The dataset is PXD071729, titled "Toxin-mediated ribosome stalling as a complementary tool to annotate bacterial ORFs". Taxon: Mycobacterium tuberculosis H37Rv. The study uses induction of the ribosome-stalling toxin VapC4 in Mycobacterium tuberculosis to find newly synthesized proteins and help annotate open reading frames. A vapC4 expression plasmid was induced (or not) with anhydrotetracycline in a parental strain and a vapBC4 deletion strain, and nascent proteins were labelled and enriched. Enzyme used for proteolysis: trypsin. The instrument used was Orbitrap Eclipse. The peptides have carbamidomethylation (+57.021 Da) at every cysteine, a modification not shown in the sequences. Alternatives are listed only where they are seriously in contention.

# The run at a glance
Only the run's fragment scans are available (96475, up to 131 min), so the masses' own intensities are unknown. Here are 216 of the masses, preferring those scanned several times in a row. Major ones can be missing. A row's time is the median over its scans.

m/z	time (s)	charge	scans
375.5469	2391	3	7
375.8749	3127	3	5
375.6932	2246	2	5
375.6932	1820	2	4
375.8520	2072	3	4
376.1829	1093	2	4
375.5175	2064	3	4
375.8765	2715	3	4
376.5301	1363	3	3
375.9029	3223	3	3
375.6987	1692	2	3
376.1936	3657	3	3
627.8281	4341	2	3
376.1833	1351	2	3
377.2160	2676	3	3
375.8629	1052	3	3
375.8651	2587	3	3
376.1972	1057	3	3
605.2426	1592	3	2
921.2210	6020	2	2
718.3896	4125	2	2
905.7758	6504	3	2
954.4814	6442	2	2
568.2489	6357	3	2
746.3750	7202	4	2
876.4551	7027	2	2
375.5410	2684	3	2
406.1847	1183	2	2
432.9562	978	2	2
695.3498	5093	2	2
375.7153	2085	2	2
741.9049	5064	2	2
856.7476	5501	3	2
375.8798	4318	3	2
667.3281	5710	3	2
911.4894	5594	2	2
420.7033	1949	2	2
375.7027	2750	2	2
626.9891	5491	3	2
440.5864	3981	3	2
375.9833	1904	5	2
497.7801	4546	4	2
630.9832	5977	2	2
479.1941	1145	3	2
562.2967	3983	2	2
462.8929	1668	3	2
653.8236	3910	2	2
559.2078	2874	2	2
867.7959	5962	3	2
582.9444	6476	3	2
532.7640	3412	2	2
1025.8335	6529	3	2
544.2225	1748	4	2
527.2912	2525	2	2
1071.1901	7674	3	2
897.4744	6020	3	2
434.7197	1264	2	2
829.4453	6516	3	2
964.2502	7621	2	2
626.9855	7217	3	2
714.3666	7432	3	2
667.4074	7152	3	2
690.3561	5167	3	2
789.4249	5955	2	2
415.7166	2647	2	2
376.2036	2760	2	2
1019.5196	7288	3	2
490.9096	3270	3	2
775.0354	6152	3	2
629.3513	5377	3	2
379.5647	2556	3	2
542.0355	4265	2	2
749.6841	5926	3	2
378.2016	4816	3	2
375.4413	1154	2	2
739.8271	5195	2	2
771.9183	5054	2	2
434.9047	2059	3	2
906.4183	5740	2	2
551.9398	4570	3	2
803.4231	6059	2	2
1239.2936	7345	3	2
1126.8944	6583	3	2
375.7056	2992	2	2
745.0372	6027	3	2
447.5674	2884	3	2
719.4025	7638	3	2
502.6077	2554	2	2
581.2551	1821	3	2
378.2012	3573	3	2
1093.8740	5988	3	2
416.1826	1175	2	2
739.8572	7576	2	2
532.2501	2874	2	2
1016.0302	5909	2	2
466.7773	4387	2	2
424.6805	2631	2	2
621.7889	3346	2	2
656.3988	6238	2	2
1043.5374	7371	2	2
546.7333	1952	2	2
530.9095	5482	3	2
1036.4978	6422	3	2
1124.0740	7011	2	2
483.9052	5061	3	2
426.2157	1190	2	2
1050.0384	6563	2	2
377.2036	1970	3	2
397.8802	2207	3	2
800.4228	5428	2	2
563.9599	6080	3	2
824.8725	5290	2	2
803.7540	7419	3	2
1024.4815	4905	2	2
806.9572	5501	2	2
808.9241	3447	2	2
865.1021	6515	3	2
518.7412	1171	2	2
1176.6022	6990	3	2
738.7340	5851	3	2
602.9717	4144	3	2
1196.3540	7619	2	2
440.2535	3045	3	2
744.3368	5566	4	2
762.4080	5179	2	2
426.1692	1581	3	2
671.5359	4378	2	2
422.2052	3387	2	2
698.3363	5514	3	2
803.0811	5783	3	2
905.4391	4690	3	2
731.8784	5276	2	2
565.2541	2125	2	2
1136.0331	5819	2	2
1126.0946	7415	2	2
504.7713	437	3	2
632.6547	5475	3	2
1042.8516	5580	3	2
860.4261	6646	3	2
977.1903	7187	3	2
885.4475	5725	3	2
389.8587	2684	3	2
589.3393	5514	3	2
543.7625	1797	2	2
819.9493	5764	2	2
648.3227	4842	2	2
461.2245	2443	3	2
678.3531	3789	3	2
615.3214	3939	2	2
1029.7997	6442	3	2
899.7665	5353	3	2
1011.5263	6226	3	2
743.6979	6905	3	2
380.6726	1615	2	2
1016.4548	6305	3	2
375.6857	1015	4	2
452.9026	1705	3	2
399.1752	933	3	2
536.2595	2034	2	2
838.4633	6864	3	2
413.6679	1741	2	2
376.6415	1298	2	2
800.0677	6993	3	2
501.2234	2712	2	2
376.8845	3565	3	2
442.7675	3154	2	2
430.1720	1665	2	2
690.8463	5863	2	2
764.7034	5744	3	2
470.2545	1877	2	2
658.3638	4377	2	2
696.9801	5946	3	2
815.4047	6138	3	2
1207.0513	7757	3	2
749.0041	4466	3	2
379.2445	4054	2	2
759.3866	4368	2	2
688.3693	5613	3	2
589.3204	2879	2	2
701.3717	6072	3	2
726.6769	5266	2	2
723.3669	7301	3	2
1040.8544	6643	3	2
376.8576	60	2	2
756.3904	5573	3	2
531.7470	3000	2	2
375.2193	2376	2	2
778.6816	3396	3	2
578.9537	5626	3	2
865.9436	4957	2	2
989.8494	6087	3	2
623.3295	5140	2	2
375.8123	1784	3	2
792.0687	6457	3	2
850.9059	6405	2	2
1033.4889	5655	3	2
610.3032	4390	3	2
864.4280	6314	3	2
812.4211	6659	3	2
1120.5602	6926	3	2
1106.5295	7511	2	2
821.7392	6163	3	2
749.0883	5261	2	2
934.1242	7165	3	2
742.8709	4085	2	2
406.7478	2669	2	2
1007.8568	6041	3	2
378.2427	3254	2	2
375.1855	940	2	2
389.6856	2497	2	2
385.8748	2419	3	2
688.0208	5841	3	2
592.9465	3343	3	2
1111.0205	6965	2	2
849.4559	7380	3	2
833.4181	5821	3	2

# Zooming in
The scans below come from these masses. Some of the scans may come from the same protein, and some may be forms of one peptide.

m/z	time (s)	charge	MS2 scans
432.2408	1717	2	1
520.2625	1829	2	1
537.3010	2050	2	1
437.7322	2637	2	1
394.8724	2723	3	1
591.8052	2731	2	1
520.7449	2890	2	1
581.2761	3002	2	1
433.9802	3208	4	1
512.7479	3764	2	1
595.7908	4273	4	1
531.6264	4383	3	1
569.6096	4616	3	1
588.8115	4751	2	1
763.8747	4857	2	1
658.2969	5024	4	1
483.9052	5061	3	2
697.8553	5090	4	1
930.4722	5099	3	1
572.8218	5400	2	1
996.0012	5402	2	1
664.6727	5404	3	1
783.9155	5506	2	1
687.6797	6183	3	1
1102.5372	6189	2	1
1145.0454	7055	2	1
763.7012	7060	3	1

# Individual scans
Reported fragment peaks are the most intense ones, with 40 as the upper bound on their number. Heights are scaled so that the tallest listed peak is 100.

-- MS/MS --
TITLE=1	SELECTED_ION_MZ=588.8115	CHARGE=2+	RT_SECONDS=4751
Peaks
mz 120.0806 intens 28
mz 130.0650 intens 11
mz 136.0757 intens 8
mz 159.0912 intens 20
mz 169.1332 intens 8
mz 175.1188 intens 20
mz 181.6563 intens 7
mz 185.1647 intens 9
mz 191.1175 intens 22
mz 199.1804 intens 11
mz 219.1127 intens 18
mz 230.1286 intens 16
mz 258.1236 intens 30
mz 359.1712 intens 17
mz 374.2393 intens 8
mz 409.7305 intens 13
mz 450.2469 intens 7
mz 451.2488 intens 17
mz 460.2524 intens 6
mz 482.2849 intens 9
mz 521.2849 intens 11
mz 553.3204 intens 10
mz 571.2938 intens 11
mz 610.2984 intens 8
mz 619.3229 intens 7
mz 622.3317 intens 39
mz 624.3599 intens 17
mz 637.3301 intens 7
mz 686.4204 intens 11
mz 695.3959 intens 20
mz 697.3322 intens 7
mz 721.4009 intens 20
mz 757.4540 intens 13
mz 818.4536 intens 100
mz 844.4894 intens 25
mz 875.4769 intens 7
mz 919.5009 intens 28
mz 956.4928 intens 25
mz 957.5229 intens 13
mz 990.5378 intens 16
Possible peptides:
#1 WATPVTAFQR [99%]
Assignments:
| m/z | ion |
|---|---|
| 120.0806 | F immonium |
| 159.0912 | W immonium |
| 175.1188 | y1 |
| 191.1175 | int(AF-CO) |
| 219.1127 | int(AF) |
| 230.1286 | a2 |
| 258.1236 | b2 |
| 359.1712 | b3 |
| 409.7305 | y7 2+ |
| 450.2469 | y3 |
| 451.2488 | y8-H2O 2+ |
| 460.2524 | y8 2+ |
| 521.2849 | y4 |
| 622.3317 | y5 |
| 721.4009 | y6 |
| 818.4536 | y7 |
| 919.5009 | y8 |
| 990.5378 | y9 |
Probably mixed in: FRPQAVGAELAAAGLHR (3+, m/z 588.66): y4 482.2849, y5 553.3204, y6 624.3599, y7 695.3959, b9 956.4928

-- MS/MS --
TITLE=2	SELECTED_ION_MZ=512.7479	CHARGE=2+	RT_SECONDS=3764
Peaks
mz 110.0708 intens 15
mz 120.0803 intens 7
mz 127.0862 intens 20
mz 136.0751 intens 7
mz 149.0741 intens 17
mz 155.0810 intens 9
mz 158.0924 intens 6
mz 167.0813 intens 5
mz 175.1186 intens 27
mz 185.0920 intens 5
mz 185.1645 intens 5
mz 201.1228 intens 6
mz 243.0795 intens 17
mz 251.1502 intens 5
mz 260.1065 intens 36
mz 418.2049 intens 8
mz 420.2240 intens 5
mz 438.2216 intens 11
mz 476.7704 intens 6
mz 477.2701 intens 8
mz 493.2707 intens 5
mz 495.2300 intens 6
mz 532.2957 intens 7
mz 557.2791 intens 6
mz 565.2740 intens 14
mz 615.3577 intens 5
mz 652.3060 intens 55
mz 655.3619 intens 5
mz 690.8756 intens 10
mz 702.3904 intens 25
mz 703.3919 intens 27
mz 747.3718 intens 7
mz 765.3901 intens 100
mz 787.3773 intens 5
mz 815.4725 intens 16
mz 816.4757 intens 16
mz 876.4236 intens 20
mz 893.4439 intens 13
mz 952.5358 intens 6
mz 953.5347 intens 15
Possible peptides:
#1 MQLSFQDR [99%]
Assignments:
| m/z | ion |
|---|---|
| 120.0803 | F immonium |
| 158.0924 | y1-NH3 |
| 175.1186 | y1 |
| 201.1228 | int(LS) |
| 243.0795 | b2-NH3 |
| 260.1065 | b2 |
| 418.2049 | y3 |
| 438.2216 | y7-H2O 2+ |
| 565.2740 | y4 |
| 652.3060 | y5 |
| 747.3718 | y6-H2O |
| 765.3901 | y6 |
| 876.4236 | y7-NH3 |
| 893.4439 | y7 |
Probably mixed in: GPADLQHLSQAQLR (3+, m/z 511.94): b2 155.0810, y5 615.3577, y6 702.3904, y7 815.4725, y8 952.5358

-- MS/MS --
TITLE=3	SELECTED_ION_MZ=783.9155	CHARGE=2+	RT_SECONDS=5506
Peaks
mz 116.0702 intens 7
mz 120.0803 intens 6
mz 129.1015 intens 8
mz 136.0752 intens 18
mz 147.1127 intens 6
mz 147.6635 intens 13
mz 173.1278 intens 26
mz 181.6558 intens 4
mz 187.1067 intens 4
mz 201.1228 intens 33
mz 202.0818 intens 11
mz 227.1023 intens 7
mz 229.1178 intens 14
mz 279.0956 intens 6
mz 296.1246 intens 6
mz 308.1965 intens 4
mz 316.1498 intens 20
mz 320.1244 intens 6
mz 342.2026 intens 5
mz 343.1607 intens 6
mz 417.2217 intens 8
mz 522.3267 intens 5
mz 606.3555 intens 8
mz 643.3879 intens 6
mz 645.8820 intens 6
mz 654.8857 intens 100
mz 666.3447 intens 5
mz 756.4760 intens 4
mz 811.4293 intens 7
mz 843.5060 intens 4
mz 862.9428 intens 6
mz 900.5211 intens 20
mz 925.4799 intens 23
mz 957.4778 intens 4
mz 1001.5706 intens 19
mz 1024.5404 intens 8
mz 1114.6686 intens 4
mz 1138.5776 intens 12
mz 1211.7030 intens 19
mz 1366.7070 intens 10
Possible peptides:
#1 TVDLNVNGTMYVLK [99%]
Assignments:
| m/z | ion |
|---|---|
| 129.1015 | y1-H2O |
| 136.0752 | Y immonium |
| 147.1127 | y1 |
| 173.1278 | a2 |
| 201.1228 | b2 |
| 316.1498 | b3 |
| 343.1607 | int(DLN) |
| 522.3267 | y4 |
| 811.4293 | y7 |
| 925.4799 | y8 |
| 1024.5404 | y9 |
| 1138.5776 | y10 |
| 1366.7070 | y12 |

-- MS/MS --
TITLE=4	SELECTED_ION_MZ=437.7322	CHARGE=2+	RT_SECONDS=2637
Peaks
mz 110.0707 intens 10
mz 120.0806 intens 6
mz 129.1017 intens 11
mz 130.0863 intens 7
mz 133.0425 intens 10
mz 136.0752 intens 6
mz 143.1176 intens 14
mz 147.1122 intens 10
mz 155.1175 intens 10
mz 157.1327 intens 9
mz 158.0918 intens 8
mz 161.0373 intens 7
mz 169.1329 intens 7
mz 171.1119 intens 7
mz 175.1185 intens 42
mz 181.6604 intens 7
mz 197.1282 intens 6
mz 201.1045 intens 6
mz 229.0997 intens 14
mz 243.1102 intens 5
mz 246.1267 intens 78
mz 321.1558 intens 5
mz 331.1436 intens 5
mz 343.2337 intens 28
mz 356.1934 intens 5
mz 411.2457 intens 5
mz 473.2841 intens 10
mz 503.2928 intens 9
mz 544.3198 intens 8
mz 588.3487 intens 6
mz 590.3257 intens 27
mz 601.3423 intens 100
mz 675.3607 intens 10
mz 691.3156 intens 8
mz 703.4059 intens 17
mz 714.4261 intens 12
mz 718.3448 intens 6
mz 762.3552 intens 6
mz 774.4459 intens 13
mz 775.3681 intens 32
Possible peptides:
#1 CLGANLAR [50%]
#2 CIGANLAR [50%]
The I/L forms fit the peaks equally well.
Assignments under the best match:
| m/z | ion |
|---|---|
| 133.0425 | a1 |
| 143.1176 | int(LG-CO) |
| 158.0918 | y1-NH3 |
| 171.1119 | int(LG) |
| 175.1185 | y1 |
| 243.1102 | int(GAN) |
| 246.1267 | a2 |
| 331.1436 | b3 |
| 356.1934 | int(LGAN) |
| 473.2841 | y4 |
| 544.3198 | y5 |
| 601.3423 | y6 |
| 714.4261 | y7 |

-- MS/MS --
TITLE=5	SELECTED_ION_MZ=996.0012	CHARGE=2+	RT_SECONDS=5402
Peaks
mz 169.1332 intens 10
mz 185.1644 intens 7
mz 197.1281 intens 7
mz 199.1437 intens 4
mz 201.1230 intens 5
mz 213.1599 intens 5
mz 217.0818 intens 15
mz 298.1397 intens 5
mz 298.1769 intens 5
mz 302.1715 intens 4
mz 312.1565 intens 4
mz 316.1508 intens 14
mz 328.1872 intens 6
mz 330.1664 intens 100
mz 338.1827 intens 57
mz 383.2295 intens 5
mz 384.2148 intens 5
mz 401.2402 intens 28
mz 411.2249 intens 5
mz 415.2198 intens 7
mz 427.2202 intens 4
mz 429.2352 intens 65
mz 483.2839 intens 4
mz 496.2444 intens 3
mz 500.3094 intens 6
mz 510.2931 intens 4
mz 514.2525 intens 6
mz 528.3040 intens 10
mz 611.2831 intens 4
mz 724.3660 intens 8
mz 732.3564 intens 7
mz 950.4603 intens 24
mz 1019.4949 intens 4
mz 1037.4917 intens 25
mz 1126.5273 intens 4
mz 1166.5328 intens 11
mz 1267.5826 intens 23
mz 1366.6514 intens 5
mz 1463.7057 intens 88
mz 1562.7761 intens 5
Possible peptides:
#1 TDLVVPVTESPELSADYR [99%]
Assignments:
| m/z | ion |
|---|---|
| 169.1332 | int(VP-CO) |
| 185.1644 | int(LV-CO) |
| 197.1281 | int(VP) |
| 199.1437 | int(VV) |
| 201.1230 | int(VT) |
| 213.1599 | int(LV) |
| 217.0818 | b2 |
| 298.1769 | int(PVT) |
| 302.1715 | a3 |
| 312.1565 | b3-H2O |
| 328.1872 | int(DLV) |
| 330.1664 | b3 |
| 338.1827 | y2 |
| 401.2402 | a4 |
| 411.2249 | b4-H2O |
| 427.2202 | int(PVTE) |
| 429.2352 | b4 |
| 500.3094 | a5 |
| 510.2931 | b5-H2O |
| 514.2525 | int(PVTES) |
| 528.3040 | b5 |
| 611.2831 | y5 |
| 724.3660 | y6 |
| 732.3564 | y13 2+ |
| 950.4603 | y8 |
| 1037.4917 | y9 |
| 1166.5328 | y10 |
| 1267.5826 | y11 |
| 1366.6514 | y12 |
| 1463.7057 | y13 |
| 1562.7761 | y14 |

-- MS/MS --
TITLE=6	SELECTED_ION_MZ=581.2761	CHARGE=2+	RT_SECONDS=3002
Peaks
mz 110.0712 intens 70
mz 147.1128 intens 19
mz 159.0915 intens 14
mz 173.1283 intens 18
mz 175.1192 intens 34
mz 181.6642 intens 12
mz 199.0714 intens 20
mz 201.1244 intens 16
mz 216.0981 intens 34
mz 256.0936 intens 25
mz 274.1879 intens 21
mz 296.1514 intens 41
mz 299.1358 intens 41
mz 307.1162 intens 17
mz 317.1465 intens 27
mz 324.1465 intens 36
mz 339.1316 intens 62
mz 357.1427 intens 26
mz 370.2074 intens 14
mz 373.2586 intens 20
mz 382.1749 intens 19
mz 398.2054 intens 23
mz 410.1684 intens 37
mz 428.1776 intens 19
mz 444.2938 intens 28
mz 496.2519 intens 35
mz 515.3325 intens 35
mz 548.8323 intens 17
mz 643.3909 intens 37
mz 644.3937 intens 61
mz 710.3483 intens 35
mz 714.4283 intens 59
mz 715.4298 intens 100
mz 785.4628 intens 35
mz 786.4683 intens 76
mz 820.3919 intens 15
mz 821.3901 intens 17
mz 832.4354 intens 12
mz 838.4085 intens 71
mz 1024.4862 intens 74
Possible peptides:
#1 HWQVDYTGR [99%]
Assignments:
| m/z | ion |
|---|---|
| 110.0712 | H immonium |
| 159.0915 | W immonium |
| 175.1192 | y1 |
| 296.1514 | a2 |
| 324.1465 | b2 |
| 496.2519 | y4 |
| 710.3483 | y6 |
| 820.3919 | y7-H2O |
| 838.4085 | y7 |
| 1024.4862 | y8 |

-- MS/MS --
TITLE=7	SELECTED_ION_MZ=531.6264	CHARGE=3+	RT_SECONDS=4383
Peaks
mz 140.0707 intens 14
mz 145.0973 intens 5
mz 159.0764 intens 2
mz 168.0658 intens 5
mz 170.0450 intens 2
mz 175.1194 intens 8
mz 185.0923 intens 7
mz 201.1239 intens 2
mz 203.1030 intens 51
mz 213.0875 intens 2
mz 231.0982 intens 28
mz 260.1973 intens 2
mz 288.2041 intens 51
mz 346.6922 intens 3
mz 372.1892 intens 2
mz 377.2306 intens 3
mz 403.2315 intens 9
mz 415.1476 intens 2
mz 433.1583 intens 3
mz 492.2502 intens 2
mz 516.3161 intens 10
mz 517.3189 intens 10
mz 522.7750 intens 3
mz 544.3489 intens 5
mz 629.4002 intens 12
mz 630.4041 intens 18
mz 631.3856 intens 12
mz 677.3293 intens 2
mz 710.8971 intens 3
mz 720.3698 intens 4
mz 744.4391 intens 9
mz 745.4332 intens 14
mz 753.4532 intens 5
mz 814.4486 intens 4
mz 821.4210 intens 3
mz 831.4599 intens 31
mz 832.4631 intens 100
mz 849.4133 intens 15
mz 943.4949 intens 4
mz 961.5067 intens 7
Possible peptides:
#1 TALRDYELSGVQIK [90%]
Assignments:
| m/z | ion |
|---|---|
| 145.0973 | a2 |
| 260.1973 | y2 |
| 544.3489 | y5 |
| 631.3856 | y6 |
| 710.8971 | y12 2+ |
| 720.3698 | b6 |
| 821.4210 | a7 |
| 849.4133 | b7 |
Probably mixed in: TESDLLDIR (2+, m/z 531.28): y1 175.1194, b2 231.0982, y2 288.2041, y3 403.2315, b4 433.1583, y4 516.3161, y5 629.4002, y7 831.4599

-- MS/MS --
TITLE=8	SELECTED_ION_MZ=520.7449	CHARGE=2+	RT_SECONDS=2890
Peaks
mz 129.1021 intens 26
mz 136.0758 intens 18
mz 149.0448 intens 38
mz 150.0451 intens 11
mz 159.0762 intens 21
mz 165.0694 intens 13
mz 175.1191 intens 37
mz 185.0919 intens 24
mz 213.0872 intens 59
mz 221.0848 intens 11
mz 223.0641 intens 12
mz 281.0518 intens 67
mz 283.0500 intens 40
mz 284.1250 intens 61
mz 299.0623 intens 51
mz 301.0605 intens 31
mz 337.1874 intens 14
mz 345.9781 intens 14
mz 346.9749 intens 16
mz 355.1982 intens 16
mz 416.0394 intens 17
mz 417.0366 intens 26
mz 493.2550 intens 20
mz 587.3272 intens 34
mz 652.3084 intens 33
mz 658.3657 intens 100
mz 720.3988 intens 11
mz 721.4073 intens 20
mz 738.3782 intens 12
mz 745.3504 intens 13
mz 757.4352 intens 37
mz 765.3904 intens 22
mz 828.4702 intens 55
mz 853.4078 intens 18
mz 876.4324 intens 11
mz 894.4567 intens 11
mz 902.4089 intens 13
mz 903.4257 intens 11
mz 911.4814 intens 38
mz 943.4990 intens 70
Against scan 2, the neutral mass is about 15.99 Da heavier. The peaks in common include that scan's y1, y5 and y6.
Possible peptides:
#1 M(ox)QLSFQDR [90%]
Assignments:
| m/z | ion |
|---|---|
| 175.1191 | y1 |
| 652.3084 | y5 |
| 765.3904 | y6 |
| 876.4324 | y7-NH3 |

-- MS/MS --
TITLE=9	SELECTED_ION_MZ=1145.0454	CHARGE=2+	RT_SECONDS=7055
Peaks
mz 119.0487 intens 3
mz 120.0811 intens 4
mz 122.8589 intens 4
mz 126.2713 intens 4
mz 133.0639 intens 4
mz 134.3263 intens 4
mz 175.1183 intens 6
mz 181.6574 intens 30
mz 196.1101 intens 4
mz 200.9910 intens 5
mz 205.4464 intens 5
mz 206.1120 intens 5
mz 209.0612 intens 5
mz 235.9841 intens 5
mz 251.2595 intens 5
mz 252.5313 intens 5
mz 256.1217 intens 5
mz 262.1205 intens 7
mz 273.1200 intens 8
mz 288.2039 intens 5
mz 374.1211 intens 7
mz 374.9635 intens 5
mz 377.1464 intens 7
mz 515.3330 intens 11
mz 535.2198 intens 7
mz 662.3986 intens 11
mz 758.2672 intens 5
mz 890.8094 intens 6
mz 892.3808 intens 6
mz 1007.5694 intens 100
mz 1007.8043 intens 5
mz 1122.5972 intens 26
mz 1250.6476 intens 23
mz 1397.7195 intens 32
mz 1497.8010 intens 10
Possible peptides:
#1 SANFDEEVFQDPFTFNILR [99%]
Assignments:
| m/z | ion |
|---|---|
| 120.0811 | F immonium |
| 175.1183 | y1 |
| 262.1205 | int(NF) |
| 273.1200 | b3 |
| 288.2039 | y2 |
| 374.1211 | int(DEE) |
| 377.1464 | int(NFD) |
| 515.3330 | y4 |
| 535.2198 | b5 |
| 662.3986 | y5 |
| 892.3808 | b8 |
| 1007.5694 | y8 |
| 1122.5972 | y9 |
| 1250.6476 | y10 |
| 1397.7195 | y11 |

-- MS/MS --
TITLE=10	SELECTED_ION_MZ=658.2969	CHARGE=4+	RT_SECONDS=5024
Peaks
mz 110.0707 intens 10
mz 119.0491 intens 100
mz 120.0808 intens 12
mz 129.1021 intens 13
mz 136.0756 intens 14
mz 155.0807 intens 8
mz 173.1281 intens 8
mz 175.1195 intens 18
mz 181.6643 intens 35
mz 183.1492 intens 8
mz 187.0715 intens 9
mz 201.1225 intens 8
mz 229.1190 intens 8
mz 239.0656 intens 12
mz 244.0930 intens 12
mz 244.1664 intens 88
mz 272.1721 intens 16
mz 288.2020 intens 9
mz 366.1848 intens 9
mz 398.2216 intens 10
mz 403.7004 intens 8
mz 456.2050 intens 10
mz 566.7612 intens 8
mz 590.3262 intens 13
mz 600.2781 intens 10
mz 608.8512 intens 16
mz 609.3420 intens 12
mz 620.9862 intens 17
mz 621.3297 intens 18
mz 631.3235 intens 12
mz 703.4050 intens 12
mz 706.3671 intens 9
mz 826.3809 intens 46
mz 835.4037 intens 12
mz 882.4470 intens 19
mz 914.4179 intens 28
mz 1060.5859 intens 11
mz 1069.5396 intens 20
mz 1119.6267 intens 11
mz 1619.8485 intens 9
Possible peptides:
#1 LFHWSNEMTGNEDPEYAHIDPK [60%]
Assignments:
| m/z | ion |
|---|---|
| 110.0707 | H immonium |
| 120.0808 | F immonium |
| 129.1021 | y1-H2O |
| 136.0756 | Y immonium |
| 244.1664 | y2 |
| 398.2216 | b3 |
| 609.3420 | y5 |
| 914.4179 | b7 |
| 1069.5396 | y9 |

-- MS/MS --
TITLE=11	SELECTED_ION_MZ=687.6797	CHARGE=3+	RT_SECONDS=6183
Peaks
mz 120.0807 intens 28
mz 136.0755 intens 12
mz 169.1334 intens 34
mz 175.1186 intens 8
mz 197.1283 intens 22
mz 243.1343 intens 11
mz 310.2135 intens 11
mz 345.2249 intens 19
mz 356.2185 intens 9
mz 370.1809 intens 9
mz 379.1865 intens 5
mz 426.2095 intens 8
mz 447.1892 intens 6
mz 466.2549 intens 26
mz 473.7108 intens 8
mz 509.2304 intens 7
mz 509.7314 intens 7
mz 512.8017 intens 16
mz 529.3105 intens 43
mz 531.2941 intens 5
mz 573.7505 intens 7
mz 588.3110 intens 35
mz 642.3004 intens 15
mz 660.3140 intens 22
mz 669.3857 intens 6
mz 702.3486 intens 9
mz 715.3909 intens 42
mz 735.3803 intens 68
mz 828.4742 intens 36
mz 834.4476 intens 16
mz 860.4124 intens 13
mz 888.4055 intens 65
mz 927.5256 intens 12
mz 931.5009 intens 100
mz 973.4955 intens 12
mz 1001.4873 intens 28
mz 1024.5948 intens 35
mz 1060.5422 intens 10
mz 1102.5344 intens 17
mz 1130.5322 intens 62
Possible peptides:
#1 RGPDFSPMLEPVFGADGLR [99%]
Assignments:
| m/z | ion |
|---|---|
| 120.0807 | F immonium |
| 169.1334 | int(PV-CO) |
| 175.1186 | y1 |
| 197.1283 | int(PV) |
| 243.1343 | int(LE) |
| 345.2249 | y3 |
| 370.1809 | b7-H2O 2+ |
| 379.1865 | b7 2+ |
| 426.2095 | b4 |
| 447.1892 | int(PDFS) |
| 466.2549 | y9 2+ |
| 531.2941 | y5 |
| 588.3110 | y6 |
| 642.3004 | b6-H2O |
| 660.3140 | b6 |
| 735.3803 | y7 |
| 834.4476 | y8 |
| 860.4124 | a8 |
| 888.4055 | b8 |
| 931.5009 | y9 |
| 973.4955 | a9 |
| 1001.4873 | b9 |
| 1060.5422 | y10 |
| 1102.5344 | a10 |
| 1130.5322 | b10 |

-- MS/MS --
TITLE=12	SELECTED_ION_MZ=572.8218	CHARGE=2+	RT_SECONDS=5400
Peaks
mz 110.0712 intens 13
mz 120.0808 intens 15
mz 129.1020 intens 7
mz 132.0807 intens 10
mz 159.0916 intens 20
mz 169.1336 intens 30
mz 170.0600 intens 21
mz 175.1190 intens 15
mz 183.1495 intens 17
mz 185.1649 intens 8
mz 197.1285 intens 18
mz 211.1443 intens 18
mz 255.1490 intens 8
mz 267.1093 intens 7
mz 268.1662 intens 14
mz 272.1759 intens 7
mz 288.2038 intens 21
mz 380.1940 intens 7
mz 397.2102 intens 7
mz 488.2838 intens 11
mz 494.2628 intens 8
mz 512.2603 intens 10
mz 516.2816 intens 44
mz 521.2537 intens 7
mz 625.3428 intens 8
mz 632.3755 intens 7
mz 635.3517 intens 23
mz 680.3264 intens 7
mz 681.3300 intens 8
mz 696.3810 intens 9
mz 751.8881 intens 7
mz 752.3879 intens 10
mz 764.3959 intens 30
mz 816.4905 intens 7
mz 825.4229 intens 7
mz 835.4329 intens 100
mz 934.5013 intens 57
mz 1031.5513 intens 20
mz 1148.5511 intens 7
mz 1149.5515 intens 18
Possible peptides:
#1 LPVAEFAELR [99%]
Assignments:
| m/z | ion |
|---|---|
| 120.0808 | F immonium |
| 169.1336 | int(PV-CO) |
| 175.1190 | y1 |
| 183.1495 | a2 |
| 197.1285 | int(PV) |
| 211.1443 | b2 |
| 268.1662 | int(PVA) |
| 288.2038 | y2 |
| 397.2102 | int(PVAE) |
| 488.2838 | y4 |
| 516.2816 | y9 2+ |
| 635.3517 | y5 |
| 764.3959 | y6 |
| 835.4329 | y7 |
| 934.5013 | y8 |
| 1031.5513 | y9 |

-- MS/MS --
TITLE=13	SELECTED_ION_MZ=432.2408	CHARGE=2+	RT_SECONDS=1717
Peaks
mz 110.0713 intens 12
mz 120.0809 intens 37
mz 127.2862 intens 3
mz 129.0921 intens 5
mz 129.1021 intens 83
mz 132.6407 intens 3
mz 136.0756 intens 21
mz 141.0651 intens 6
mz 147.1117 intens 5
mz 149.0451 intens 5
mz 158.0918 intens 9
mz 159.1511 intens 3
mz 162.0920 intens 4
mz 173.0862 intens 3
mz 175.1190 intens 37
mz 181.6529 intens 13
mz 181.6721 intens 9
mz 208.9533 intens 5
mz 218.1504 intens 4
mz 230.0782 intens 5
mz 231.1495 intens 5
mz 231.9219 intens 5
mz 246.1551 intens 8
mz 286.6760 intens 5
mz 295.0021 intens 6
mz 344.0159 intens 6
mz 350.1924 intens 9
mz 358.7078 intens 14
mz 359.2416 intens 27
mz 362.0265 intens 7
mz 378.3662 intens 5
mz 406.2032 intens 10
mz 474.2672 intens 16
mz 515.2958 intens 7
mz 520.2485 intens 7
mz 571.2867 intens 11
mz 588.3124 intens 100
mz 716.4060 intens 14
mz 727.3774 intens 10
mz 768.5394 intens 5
Possible peptides:
#1 FKNDIAR [99%]
Assignments:
| m/z | ion |
|---|---|
| 120.0809 | F immonium |
| 158.0918 | y1-NH3 |
| 175.1190 | y1 |
| 230.0782 | int(ND) |
| 246.1551 | y2 |
| 350.1924 | y6-NH3 2+ |
| 358.7078 | y6 2+ |
| 359.2416 | y3 |
| 474.2672 | y4 |
| 571.2867 | y5-NH3 |
| 588.3124 | y5 |
| 716.4060 | y6 |

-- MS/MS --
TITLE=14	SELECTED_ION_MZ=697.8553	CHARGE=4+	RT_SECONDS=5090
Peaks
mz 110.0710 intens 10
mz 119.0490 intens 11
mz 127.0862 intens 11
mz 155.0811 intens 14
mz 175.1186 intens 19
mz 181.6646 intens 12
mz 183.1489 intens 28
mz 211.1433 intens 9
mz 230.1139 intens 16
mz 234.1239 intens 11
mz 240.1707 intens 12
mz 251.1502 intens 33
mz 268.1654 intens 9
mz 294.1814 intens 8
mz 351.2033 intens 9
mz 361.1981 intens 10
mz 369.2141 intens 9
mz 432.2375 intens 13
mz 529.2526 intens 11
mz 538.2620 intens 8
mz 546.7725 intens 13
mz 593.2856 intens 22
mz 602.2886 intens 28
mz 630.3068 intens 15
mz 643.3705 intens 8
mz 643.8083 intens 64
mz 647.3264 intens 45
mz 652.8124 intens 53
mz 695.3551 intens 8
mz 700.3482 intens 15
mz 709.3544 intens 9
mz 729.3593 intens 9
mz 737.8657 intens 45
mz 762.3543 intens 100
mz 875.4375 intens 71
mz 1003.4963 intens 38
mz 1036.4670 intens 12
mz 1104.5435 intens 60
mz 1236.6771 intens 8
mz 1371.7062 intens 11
Possible peptides:
#1 LHGVVHCAGGSQTIGPITQIDSQAWR [99%]
Assignments:
| m/z | ion |
|---|---|
| 110.0710 | H immonium |
| 127.0862 | int(GP-CO) |
| 155.0811 | int(GP) |
| 175.1186 | y1 |
| 183.1489 | int(PI-CO) |
| 211.1433 | int(PI) |
| 230.1139 | int(QT) |
| 251.1502 | b2 |
| 268.1654 | int(IGP) |
| 361.1981 | y2 |
| 369.2141 | int(TIGP) |
| 432.2375 | y3 |
| 529.2526 | b11-H2O 2+ |
| 538.2620 | b11 2+ |
| 593.2856 | b12-H2O 2+ |
| 602.2886 | b12 2+ |
| 643.3705 | b6 |
| 643.8083 | b13-H2O 2+ |
| 647.3264 | y5 |
| 652.8124 | b13 2+ |
| 700.3482 | b14-H2O 2+ |
| 709.3544 | b14 2+ |
| 729.3593 | b15-NH3 2+ |
| 737.8657 | b15 2+ |
| 762.3543 | y6 |
| 875.4375 | y7 |
| 1003.4963 | y8 |
| 1104.5435 | y9 |
| 1371.7062 | y12 |

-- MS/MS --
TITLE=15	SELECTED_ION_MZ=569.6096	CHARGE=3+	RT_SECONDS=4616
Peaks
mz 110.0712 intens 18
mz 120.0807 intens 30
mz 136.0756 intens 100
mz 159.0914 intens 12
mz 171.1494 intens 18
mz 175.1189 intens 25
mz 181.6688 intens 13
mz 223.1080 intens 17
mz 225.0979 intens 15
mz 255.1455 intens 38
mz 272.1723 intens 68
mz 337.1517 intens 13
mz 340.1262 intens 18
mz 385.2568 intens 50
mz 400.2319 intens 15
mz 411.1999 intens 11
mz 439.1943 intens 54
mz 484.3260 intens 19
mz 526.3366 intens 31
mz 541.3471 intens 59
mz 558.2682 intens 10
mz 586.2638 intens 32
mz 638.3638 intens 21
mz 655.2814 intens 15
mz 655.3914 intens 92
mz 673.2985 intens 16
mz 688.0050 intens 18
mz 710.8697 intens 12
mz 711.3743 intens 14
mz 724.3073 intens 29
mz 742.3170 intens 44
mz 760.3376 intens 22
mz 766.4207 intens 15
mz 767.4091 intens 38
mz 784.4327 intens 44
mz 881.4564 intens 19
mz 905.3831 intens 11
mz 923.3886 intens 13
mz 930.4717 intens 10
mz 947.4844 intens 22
Possible peptides:
#1 HSDVFSSYENGVIPR [99%]
Assignments:
| m/z | ion |
|---|---|
| 110.0712 | H immonium |
| 120.0807 | F immonium |
| 136.0756 | Y immonium |
| 175.1189 | y1 |
| 225.0979 | b2 |
| 255.1455 | y2-NH3 |
| 272.1723 | y2 |
| 337.1517 | b6 2+ |
| 340.1262 | b3 |
| 385.2568 | y3 |
| 411.1999 | a4 |
| 439.1943 | b4 |
| 484.3260 | y4 |
| 541.3471 | y5 |
| 558.2682 | a5 |
| 586.2638 | b5 |
| 638.3638 | y6-NH3 |
| 655.2814 | b6-H2O |
| 655.3914 | y6 |
| 673.2985 | b6 |
| 742.3170 | b7-H2O |
| 766.4207 | y7-H2O |
| 767.4091 | y7-NH3 |
| 784.4327 | y7 |
| 905.3831 | b8-H2O |
| 923.3886 | b8 |
| 930.4717 | y8-NH3 |

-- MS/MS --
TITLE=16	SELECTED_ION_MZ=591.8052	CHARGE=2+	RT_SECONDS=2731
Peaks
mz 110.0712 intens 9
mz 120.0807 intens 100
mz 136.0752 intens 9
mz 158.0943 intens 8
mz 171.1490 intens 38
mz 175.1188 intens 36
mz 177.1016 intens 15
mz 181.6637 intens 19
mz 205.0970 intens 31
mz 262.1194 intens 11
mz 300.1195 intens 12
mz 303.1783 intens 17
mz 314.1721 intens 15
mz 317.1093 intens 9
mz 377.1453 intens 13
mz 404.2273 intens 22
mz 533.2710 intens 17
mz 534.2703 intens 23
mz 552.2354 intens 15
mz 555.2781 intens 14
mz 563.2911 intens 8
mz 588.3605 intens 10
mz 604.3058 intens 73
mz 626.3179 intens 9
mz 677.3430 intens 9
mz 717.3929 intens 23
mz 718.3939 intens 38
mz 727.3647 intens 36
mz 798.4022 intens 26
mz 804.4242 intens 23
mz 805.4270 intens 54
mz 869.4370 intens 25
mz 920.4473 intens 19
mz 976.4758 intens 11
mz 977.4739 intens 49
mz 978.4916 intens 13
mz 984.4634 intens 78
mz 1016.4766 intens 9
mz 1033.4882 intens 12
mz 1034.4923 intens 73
Possible peptides:
#1 VVDAATAWHGR [99%]
Assignments:
| m/z | ion |
|---|---|
| 110.0712 | H immonium |
| 158.0943 | y1-NH3 |
| 171.1490 | a2 |
| 175.1188 | y1 |
| 314.1721 | b3 |
| 533.2710 | y10-H2O 2+ |
| 555.2781 | y4 |
| 626.3179 | y5 |
| 727.3647 | y6 |
| 798.4022 | y7 |
| 869.4370 | y8 |
| 984.4634 | y9 |
Probably mixed in: FGGDSLAETQR (2+, m/z 590.78): b2 205.0970, b3 262.1194, y2 303.1783, b4 377.1453, y3 404.2273, y5 604.3058, y6 717.3929, y7 804.4242, y9 976.4758, y10 1033.4882

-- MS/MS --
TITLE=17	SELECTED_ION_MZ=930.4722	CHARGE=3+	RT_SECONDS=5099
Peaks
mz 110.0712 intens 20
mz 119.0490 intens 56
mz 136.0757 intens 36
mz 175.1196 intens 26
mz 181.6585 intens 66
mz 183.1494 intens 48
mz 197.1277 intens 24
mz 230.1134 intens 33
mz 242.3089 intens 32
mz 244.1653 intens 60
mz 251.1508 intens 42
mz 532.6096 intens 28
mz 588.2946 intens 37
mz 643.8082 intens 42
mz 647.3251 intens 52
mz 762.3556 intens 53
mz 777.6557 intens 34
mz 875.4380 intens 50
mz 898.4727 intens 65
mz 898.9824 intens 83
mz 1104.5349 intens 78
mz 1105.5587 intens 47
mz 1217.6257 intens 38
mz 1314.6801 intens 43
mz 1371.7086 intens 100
Possible peptides:
#1 LHGVVHCAGGSQTIGPITQIDSQAWR via the M+1 peak [90%]
Assignments:
| m/z | ion |
|---|---|
| 110.0712 | H immonium |
| 175.1196 | y1 |
| 230.1134 | int(QT) |
| 251.1508 | b2 |
| 643.8082 | b13-H2O 2+ |
| 647.3251 | y5 |
| 762.3556 | y6 |
| 875.4380 | y7 |
| 1104.5349 | y9 |
| 1217.6257 | y10 |
| 1314.6801 | y11 |
| 1371.7086 | y12 |

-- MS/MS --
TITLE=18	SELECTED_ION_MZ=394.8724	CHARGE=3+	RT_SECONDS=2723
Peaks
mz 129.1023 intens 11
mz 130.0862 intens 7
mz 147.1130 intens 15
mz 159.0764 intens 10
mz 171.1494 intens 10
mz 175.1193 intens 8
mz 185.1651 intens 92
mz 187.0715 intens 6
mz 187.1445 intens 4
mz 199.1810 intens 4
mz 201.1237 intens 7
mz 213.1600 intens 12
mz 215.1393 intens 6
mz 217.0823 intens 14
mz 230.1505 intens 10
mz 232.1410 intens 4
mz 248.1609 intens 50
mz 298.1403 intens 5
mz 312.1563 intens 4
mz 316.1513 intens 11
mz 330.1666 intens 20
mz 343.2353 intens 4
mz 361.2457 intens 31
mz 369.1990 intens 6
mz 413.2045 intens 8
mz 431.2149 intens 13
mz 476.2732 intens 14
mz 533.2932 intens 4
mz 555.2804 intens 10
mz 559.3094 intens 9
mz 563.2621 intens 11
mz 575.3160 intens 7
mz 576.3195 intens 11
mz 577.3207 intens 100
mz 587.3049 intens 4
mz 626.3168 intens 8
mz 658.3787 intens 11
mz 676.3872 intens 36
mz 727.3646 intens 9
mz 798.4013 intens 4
The same neutral mass as scan 16, at another charge and at about the same time. Shared peaks include scan 16's y1, y4, y5, y6 and y7.
Possible peptides:
#1 VVDAATAWHGR [90%]
Assignments:
| m/z | ion |
|---|---|
| 171.1494 | a2 |
| 175.1193 | y1 |
| 232.1410 | y2 |
| 369.1990 | y3 |
| 555.2804 | y4 |
| 626.3168 | y5 |
| 727.3646 | y6 |
| 798.4013 | y7 |
Probably mixed in: LVTDLTK (2+, m/z 395.24): y1 147.1130, b2 213.1600, y2 248.1609, y3 361.2457, y4 476.2732, y5 577.3207, y6 676.3872

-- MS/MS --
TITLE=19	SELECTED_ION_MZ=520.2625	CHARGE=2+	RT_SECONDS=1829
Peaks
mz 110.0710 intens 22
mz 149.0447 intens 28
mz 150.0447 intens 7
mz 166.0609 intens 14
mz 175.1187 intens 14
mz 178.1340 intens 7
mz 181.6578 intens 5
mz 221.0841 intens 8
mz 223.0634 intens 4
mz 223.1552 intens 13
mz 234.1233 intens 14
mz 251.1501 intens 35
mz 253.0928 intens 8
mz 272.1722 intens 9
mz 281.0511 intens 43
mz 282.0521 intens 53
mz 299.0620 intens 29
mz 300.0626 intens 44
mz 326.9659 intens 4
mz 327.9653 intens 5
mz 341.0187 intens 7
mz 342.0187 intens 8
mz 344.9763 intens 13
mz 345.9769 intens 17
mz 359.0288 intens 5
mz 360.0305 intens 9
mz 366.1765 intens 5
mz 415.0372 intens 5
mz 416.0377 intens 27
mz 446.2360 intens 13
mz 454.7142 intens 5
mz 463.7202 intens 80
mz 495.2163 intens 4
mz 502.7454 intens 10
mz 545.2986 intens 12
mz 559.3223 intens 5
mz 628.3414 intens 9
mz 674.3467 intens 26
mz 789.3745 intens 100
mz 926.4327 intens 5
Possible peptides:
#1 LHDELQER [99%]
Assignments:
| m/z | ion |
|---|---|
| 110.0710 | H immonium |
| 175.1187 | y1 |
| 223.1552 | a2 |
| 251.1501 | b2 |
| 253.0928 | int(HD) |
| 366.1765 | b3 |
| 454.7142 | y7-H2O 2+ |
| 463.7202 | y7 2+ |
| 495.2163 | b4 |
| 545.2986 | y4 |
| 674.3467 | y5 |
| 789.3745 | y6 |
| 926.4327 | y7 |

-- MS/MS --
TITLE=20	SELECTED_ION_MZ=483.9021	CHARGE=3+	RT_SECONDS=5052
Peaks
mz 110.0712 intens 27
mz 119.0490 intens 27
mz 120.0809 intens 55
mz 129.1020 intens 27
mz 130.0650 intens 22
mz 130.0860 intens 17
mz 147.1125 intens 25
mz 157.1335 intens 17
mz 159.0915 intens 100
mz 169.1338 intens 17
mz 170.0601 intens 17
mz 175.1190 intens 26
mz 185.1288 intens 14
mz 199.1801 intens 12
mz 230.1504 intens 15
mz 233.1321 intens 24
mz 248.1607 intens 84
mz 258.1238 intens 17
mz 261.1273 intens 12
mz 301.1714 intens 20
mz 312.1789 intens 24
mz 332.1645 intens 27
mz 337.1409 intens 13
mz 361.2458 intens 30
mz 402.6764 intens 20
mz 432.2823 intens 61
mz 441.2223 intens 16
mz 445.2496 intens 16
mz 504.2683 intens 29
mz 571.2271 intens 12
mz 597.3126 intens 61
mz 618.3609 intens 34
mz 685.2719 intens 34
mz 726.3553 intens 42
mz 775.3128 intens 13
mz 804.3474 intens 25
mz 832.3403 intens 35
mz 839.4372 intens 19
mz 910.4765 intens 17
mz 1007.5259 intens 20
Possible peptides:
#1 GGGFHDGGFWAITK [99%]
Assignments:
| m/z | ion |
|---|---|
| 110.0712 | H immonium |
| 120.0809 | F immonium |
| 129.1020 | y1-H2O |
| 130.0860 | y1-NH3 |
| 147.1125 | y1 |
| 157.1335 | int(AI-CO) |
| 159.0915 | W immonium |
| 185.1288 | int(AI) |
| 230.1504 | y2-H2O |
| 248.1607 | y2 |
| 258.1238 | int(WA) |
| 301.1714 | y5-NH3 2+ |
| 361.2458 | y3 |
| 432.2823 | y4 |
| 571.2271 | b6 |
| 618.3609 | y5 |
| 685.2719 | b8 |
| 804.3474 | a9 |
| 832.3403 | b9 |
Probably mixed in: M(ox)IALPALEGVEHR (3+, m/z 484.59): y1 175.1190, b2 261.1273, y2 312.1789, b3 332.1645, y3 441.2223, b4 445.2496, y5 597.3126, y6 726.3553, y7 839.4372, y8 910.4765, y9 1007.5259

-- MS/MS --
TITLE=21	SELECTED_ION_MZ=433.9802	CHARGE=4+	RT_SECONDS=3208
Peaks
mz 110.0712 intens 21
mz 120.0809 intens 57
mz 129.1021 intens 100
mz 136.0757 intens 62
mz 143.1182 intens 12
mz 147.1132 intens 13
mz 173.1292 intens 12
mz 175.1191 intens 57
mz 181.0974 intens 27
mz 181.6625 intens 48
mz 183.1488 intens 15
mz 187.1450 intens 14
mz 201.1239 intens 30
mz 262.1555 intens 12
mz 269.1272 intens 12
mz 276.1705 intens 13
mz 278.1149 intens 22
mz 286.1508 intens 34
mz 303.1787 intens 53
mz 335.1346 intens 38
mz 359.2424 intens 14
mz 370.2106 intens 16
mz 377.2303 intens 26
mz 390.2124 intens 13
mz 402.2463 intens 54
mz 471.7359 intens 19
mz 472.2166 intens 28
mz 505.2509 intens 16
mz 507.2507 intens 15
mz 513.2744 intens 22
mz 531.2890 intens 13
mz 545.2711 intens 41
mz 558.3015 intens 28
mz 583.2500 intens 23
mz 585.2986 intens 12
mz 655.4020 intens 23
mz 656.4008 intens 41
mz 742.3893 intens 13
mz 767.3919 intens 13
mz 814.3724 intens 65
Possible peptides:
#1 FKNDIAREDIEVQR [98%]
Assignments:
| m/z | ion |
|---|---|
| 120.0809 | F immonium |
| 175.1191 | y1 |
| 276.1705 | b2 |
| 286.1508 | y2-NH3 |
| 303.1787 | y2 |
| 390.2124 | b3 |
| 402.2463 | y3 |
| 472.2166 | int(ARED) |
| 513.2744 | y4-H2O |
| 531.2890 | y4 |
| 545.2711 | b9 2+ |

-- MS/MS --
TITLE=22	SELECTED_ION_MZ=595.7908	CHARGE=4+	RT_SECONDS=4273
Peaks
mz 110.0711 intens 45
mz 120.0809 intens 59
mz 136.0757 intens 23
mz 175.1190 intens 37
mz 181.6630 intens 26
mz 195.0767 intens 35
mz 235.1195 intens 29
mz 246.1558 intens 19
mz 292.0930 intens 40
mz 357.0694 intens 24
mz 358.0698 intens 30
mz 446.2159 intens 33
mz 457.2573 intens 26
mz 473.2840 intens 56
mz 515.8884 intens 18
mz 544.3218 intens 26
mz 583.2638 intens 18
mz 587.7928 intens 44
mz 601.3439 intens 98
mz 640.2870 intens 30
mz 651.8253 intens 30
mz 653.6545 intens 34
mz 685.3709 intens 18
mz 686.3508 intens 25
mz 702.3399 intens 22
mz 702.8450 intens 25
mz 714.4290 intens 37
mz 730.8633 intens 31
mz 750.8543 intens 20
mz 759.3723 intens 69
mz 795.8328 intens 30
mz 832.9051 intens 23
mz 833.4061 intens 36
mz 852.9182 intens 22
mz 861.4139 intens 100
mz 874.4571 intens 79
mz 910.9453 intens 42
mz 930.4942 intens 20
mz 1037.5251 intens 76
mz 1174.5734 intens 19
Possible peptides:
#1 NPNPHVGFGGTGAHYCIGANLAR [99%]
Assignments:
| m/z | ion |
|---|---|
| 110.0711 | H immonium |
| 120.0809 | F immonium |
| 136.0757 | Y immonium |
| 175.1190 | y1 |
| 195.0767 | b2-NH3 |
| 235.1195 | int(PH) |
| 246.1558 | y2 |
| 446.2159 | int(PNPH) |
| 473.2840 | y4 |
| 544.3218 | y5 |
| 587.7928 | y10 2+ |
| 601.3439 | y6 |
| 651.8253 | y12 2+ |
| 702.3399 | y13 2+ |
| 702.8450 | y13 2+ isotope |
| 714.4290 | y7 |
| 730.8633 | y14 2+ |
| 750.8543 | y15-NH3 2+ |
| 759.3723 | y15 2+ |
| 832.9051 | y16 2+ |
| 833.4061 | y16 2+ isotope |
| 861.4139 | y17 2+ |
| 874.4571 | y8 |
| 910.9453 | y18 2+ |
| 1037.5251 | y9 |
| 1174.5734 | y10 |

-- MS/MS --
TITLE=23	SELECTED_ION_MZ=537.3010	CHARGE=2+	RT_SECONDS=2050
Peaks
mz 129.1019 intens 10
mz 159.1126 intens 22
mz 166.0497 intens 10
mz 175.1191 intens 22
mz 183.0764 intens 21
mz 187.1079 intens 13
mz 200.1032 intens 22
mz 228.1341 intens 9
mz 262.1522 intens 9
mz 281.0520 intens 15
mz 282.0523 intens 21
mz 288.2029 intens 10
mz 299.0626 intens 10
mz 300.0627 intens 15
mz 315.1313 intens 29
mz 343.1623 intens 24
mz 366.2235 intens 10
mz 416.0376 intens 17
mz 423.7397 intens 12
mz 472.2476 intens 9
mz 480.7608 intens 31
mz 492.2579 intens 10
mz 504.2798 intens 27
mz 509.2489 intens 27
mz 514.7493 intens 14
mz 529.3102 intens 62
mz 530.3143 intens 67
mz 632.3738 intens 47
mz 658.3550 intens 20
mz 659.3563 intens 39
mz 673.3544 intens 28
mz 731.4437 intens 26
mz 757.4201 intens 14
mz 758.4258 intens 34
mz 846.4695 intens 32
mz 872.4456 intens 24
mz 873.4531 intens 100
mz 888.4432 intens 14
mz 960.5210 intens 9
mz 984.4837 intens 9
Possible peptides:
#1 LNDVKEISR [99%]
Assignments:
| m/z | ion |
|---|---|
| 175.1191 | y1 |
| 228.1341 | b2 |
| 262.1522 | y2 |
| 343.1623 | b3 |
| 366.2235 | y6 2+ |
| 423.7397 | y7 2+ |
| 472.2476 | y8-NH3 2+ |
| 480.7608 | y8 2+ |
| 504.2798 | y4 |
| 632.3738 | y5 |
| 731.4437 | y6 |
| 846.4695 | y7 |
| 960.5210 | y8 |
Probably mixed in: AQDVEPSAVR (2+, m/z 536.28): b2 200.1032, b3 315.1313, y5 529.3102, y6 658.3550, y7 757.4201, y8 872.4456

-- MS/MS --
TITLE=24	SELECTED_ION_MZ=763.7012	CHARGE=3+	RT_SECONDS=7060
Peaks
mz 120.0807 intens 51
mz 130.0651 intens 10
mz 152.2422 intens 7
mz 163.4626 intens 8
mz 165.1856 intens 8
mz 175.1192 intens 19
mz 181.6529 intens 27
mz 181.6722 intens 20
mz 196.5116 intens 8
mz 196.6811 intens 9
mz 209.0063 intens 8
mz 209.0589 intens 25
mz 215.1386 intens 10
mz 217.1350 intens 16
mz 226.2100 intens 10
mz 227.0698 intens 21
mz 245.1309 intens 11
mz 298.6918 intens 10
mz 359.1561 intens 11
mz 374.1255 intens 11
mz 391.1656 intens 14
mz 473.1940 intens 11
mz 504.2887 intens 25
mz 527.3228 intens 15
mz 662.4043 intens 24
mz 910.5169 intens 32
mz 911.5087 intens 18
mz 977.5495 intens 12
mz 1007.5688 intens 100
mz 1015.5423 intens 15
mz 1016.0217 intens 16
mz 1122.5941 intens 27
The same neutral mass as scan 9, at another charge and at about the same time. Shared peaks include that scan's y1, y5, y8 and y9.
Possible peptides:
#1 SANFDEEVFQDPFTFNILR [90%]
Assignments:
| m/z | ion |
|---|---|
| 120.0807 | F immonium |
| 175.1192 | y1 |
| 217.1350 | int(PF-CO) |
| 245.1309 | int(PF) |
| 504.2887 | y8 2+ |
| 662.4043 | y5 |
| 910.5169 | y7 |
| 1007.5688 | y8 |
| 1122.5941 | y9 |

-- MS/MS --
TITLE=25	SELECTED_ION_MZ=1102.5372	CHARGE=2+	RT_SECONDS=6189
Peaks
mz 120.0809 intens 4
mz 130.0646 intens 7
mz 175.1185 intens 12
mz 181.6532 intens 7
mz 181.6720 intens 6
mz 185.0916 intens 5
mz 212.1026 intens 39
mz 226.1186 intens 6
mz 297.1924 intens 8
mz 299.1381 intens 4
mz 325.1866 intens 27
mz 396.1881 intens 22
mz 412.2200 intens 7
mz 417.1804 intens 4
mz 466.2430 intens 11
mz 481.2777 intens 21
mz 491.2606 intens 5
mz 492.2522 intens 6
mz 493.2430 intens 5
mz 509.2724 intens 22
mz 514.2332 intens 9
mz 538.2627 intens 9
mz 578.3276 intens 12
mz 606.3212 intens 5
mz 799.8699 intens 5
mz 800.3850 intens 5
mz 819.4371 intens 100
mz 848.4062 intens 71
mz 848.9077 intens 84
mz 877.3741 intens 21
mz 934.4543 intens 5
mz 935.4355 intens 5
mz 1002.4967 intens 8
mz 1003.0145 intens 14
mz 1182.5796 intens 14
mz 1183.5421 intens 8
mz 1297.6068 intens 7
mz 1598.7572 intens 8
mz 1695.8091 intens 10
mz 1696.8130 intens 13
Possible peptides:
#1 PSPNLPPGFDFTDPAIYAER [99%]
Assignments:
| m/z | ion |
|---|---|
| 120.0809 | F immonium |
| 175.1185 | y1 |
| 185.0916 | b2 |
| 212.1026 | int(PN) |
| 325.1866 | int(PNL) |
| 396.1881 | b4 |
| 412.2200 | int(SPNL) |
| 417.1804 | int(PGFD) |
| 481.2777 | a5 |
| 491.2606 | b5-H2O |
| 492.2522 | b5-NH3 |
| 509.2724 | b5 |
| 514.2332 | int(PPGFD) |
| 538.2627 | y4 |
| 578.3276 | a6 |
| 606.3212 | b6 |
| 799.8699 | y14 2+ |
| 819.4371 | y7 |
| 848.4062 | y15 2+ |
| 848.9077 | y15 2+ isotope |
| 934.4543 | y8 |
| 1182.5796 | y10 |
| 1297.6068 | y11 |
| 1598.7572 | y14 |
| 1695.8091 | y15 |
| 1696.8130 | y15 isotope |

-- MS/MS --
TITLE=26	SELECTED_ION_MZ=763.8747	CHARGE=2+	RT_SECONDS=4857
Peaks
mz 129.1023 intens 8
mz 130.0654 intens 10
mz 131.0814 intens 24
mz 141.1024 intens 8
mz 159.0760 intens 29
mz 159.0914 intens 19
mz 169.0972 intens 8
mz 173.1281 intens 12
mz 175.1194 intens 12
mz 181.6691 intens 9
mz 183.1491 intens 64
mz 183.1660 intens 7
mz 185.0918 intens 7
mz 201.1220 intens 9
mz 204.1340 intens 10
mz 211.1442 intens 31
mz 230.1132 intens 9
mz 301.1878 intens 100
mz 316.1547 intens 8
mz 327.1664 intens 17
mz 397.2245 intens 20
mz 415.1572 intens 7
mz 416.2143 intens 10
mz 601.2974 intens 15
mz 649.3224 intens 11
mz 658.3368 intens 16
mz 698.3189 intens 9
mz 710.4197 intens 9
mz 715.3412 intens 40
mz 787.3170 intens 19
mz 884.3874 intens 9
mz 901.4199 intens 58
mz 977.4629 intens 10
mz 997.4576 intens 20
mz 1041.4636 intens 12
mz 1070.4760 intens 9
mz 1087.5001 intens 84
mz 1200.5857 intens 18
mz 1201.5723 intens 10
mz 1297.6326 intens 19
Possible peptides:
#1 SAAPIWWNGQDPGK [99%]
Assignments:
| m/z | ion |
|---|---|
| 129.1023 | y1-H2O |
| 131.0814 | a2 |
| 141.1024 | int(AP-CO) |
| 159.0760 | b2 |
| 159.0914 | W immonium |
| 169.0972 | int(AP) |
| 183.1491 | int(PI-CO) |
| 204.1340 | y2 |
| 211.1442 | int(PI) |
| 230.1132 | b3 |
| 301.1878 | y3 |
| 327.1664 | b4 |
| 397.2245 | int(PIW) |
| 415.1572 | int(NGQD) |
| 416.2143 | y4 |
| 601.2974 | y6 |
| 649.3224 | y11 2+ |
| 698.3189 | y7-NH3 |
| 715.3412 | y7 |
| 884.3874 | y8-NH3 |
| 901.4199 | y8 |
| 1070.4760 | y9-NH3 |
| 1087.5001 | y9 |
| 1200.5857 | y10 |
| 1297.6326 | y11 |

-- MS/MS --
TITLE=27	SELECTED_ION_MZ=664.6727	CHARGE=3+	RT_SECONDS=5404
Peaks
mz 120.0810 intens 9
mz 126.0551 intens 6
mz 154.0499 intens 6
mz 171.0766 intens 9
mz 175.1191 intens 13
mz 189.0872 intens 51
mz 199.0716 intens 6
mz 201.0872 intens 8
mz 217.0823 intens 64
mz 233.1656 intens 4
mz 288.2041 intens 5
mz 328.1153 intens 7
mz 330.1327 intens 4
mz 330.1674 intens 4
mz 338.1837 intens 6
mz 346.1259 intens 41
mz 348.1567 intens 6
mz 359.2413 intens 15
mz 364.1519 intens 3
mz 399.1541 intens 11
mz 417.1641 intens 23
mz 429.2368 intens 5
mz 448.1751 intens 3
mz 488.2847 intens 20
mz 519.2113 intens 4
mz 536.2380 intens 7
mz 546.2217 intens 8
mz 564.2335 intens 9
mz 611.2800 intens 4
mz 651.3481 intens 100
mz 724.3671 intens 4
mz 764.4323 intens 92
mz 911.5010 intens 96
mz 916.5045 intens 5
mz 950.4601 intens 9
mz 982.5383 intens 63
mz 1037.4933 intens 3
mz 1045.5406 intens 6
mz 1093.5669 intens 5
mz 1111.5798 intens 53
Possible peptides:
#1 TDLVVPVTESPELSADYR via the M+1 peak [99%]
Assignments:
| m/z | ion |
|---|---|
| 175.1191 | y1 |
| 189.0872 | a2 |
| 199.0716 | b2-H2O |
| 217.0823 | b2 |
| 330.1674 | b3 |
| 338.1837 | y2 |
| 429.2368 | b4 |
| 611.2800 | y5 |
| 724.3671 | y6 |
| 950.4601 | y8 |
| 1037.4933 | y9 |

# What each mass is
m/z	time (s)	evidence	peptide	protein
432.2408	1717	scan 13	FKNDIAR	cyp125
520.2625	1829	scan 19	LHDELQER	cyp125
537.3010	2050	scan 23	LNDVKEISR	cyp125
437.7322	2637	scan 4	CLGANLAR (I or L uncertain)	cyp125 (or a close relative)
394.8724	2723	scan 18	VVDAATAWHGR	Glucose 1-dehydrogenase (A0ABD4Q838)
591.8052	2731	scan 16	VVDAATAWHGR	Glucose 1-dehydrogenase (A0ABD4Q838)
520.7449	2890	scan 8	M(ox)QLSFQDR	Glucose 1-dehydrogenase (A0ABD4Q838)
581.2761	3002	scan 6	HWQVDYTGR	cyp125
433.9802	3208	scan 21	FKNDIAREDIEVQR	cyp125
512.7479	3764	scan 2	MQLSFQDR	Glucose 1-dehydrogenase (A0ABD4Q838)
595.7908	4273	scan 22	NPNPHVGFGGTGAHYCIGANLAR	cyp125
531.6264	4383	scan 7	TALRDYELSGVQIK	cyp125
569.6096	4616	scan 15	HSDVFSSYENGVIPR	cyp125
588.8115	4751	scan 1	WATPVTAFQR	cyp125
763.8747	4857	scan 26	SAAPIWWNGQDPGK	cyp125
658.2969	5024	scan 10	LFHWSNEMTGNEDPEYAHIDPK (uncertain)	cyp125, if the peptide is right
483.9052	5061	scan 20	GGGFHDGGFWAITK	cyp125
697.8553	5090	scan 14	LHGVVHCAGGSQTIGPITQIDSQAWR	Glucose 1-dehydrogenase (A0ABD4Q838)
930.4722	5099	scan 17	LHGVVHCAGGSQTIGPITQIDSQAWR via the M+1 peak	Glucose 1-dehydrogenase (A0ABD4Q838)
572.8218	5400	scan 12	LPVAEFAELR	cyp125
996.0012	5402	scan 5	TDLVVPVTESPELSADYR	Glucose 1-dehydrogenase (A0ABD4Q838)
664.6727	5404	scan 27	TDLVVPVTESPELSADYR via the M+1 peak	Glucose 1-dehydrogenase (A0ABD4Q838)
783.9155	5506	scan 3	TVDLNVNGTMYVLK	Glucose 1-dehydrogenase (A0ABD4Q838)
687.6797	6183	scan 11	RGPDFSPMLEPVFGADGLR	Glucose 1-dehydrogenase (A0ABD4Q838)
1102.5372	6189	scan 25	PSPNLPPGFDFTDPAIYAER	cyp125
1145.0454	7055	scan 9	SANFDEEVFQDPFTFNILR	cyp125
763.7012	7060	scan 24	SANFDEEVFQDPFTFNILR	cyp125

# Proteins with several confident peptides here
- Scans 1, 4, 6, 7, 9, 12, 13, 15, 19, 20, 21, 22, 23, 24, 25 and 26: 15 peptides of Steroid C26-monooxygenase (cyp125, P9WPP1). These scans cover residues 18-113, 143-150, 309-332, 343-384 and 420-428 of its 433 residues. 1 of the peptides could also come from a close relative. Scan 10 may belong here too.
- Scans 2, 3, 5, 8, 11, 14, 16, 17, 18 and 27: 6 peptides of Glucose 1-dehydrogenase (J8J21_17585, A0ABD4Q838). These scans cover residues 1-8, 75-111, 113-126, 193-210 and 254-272 of its 276 residues.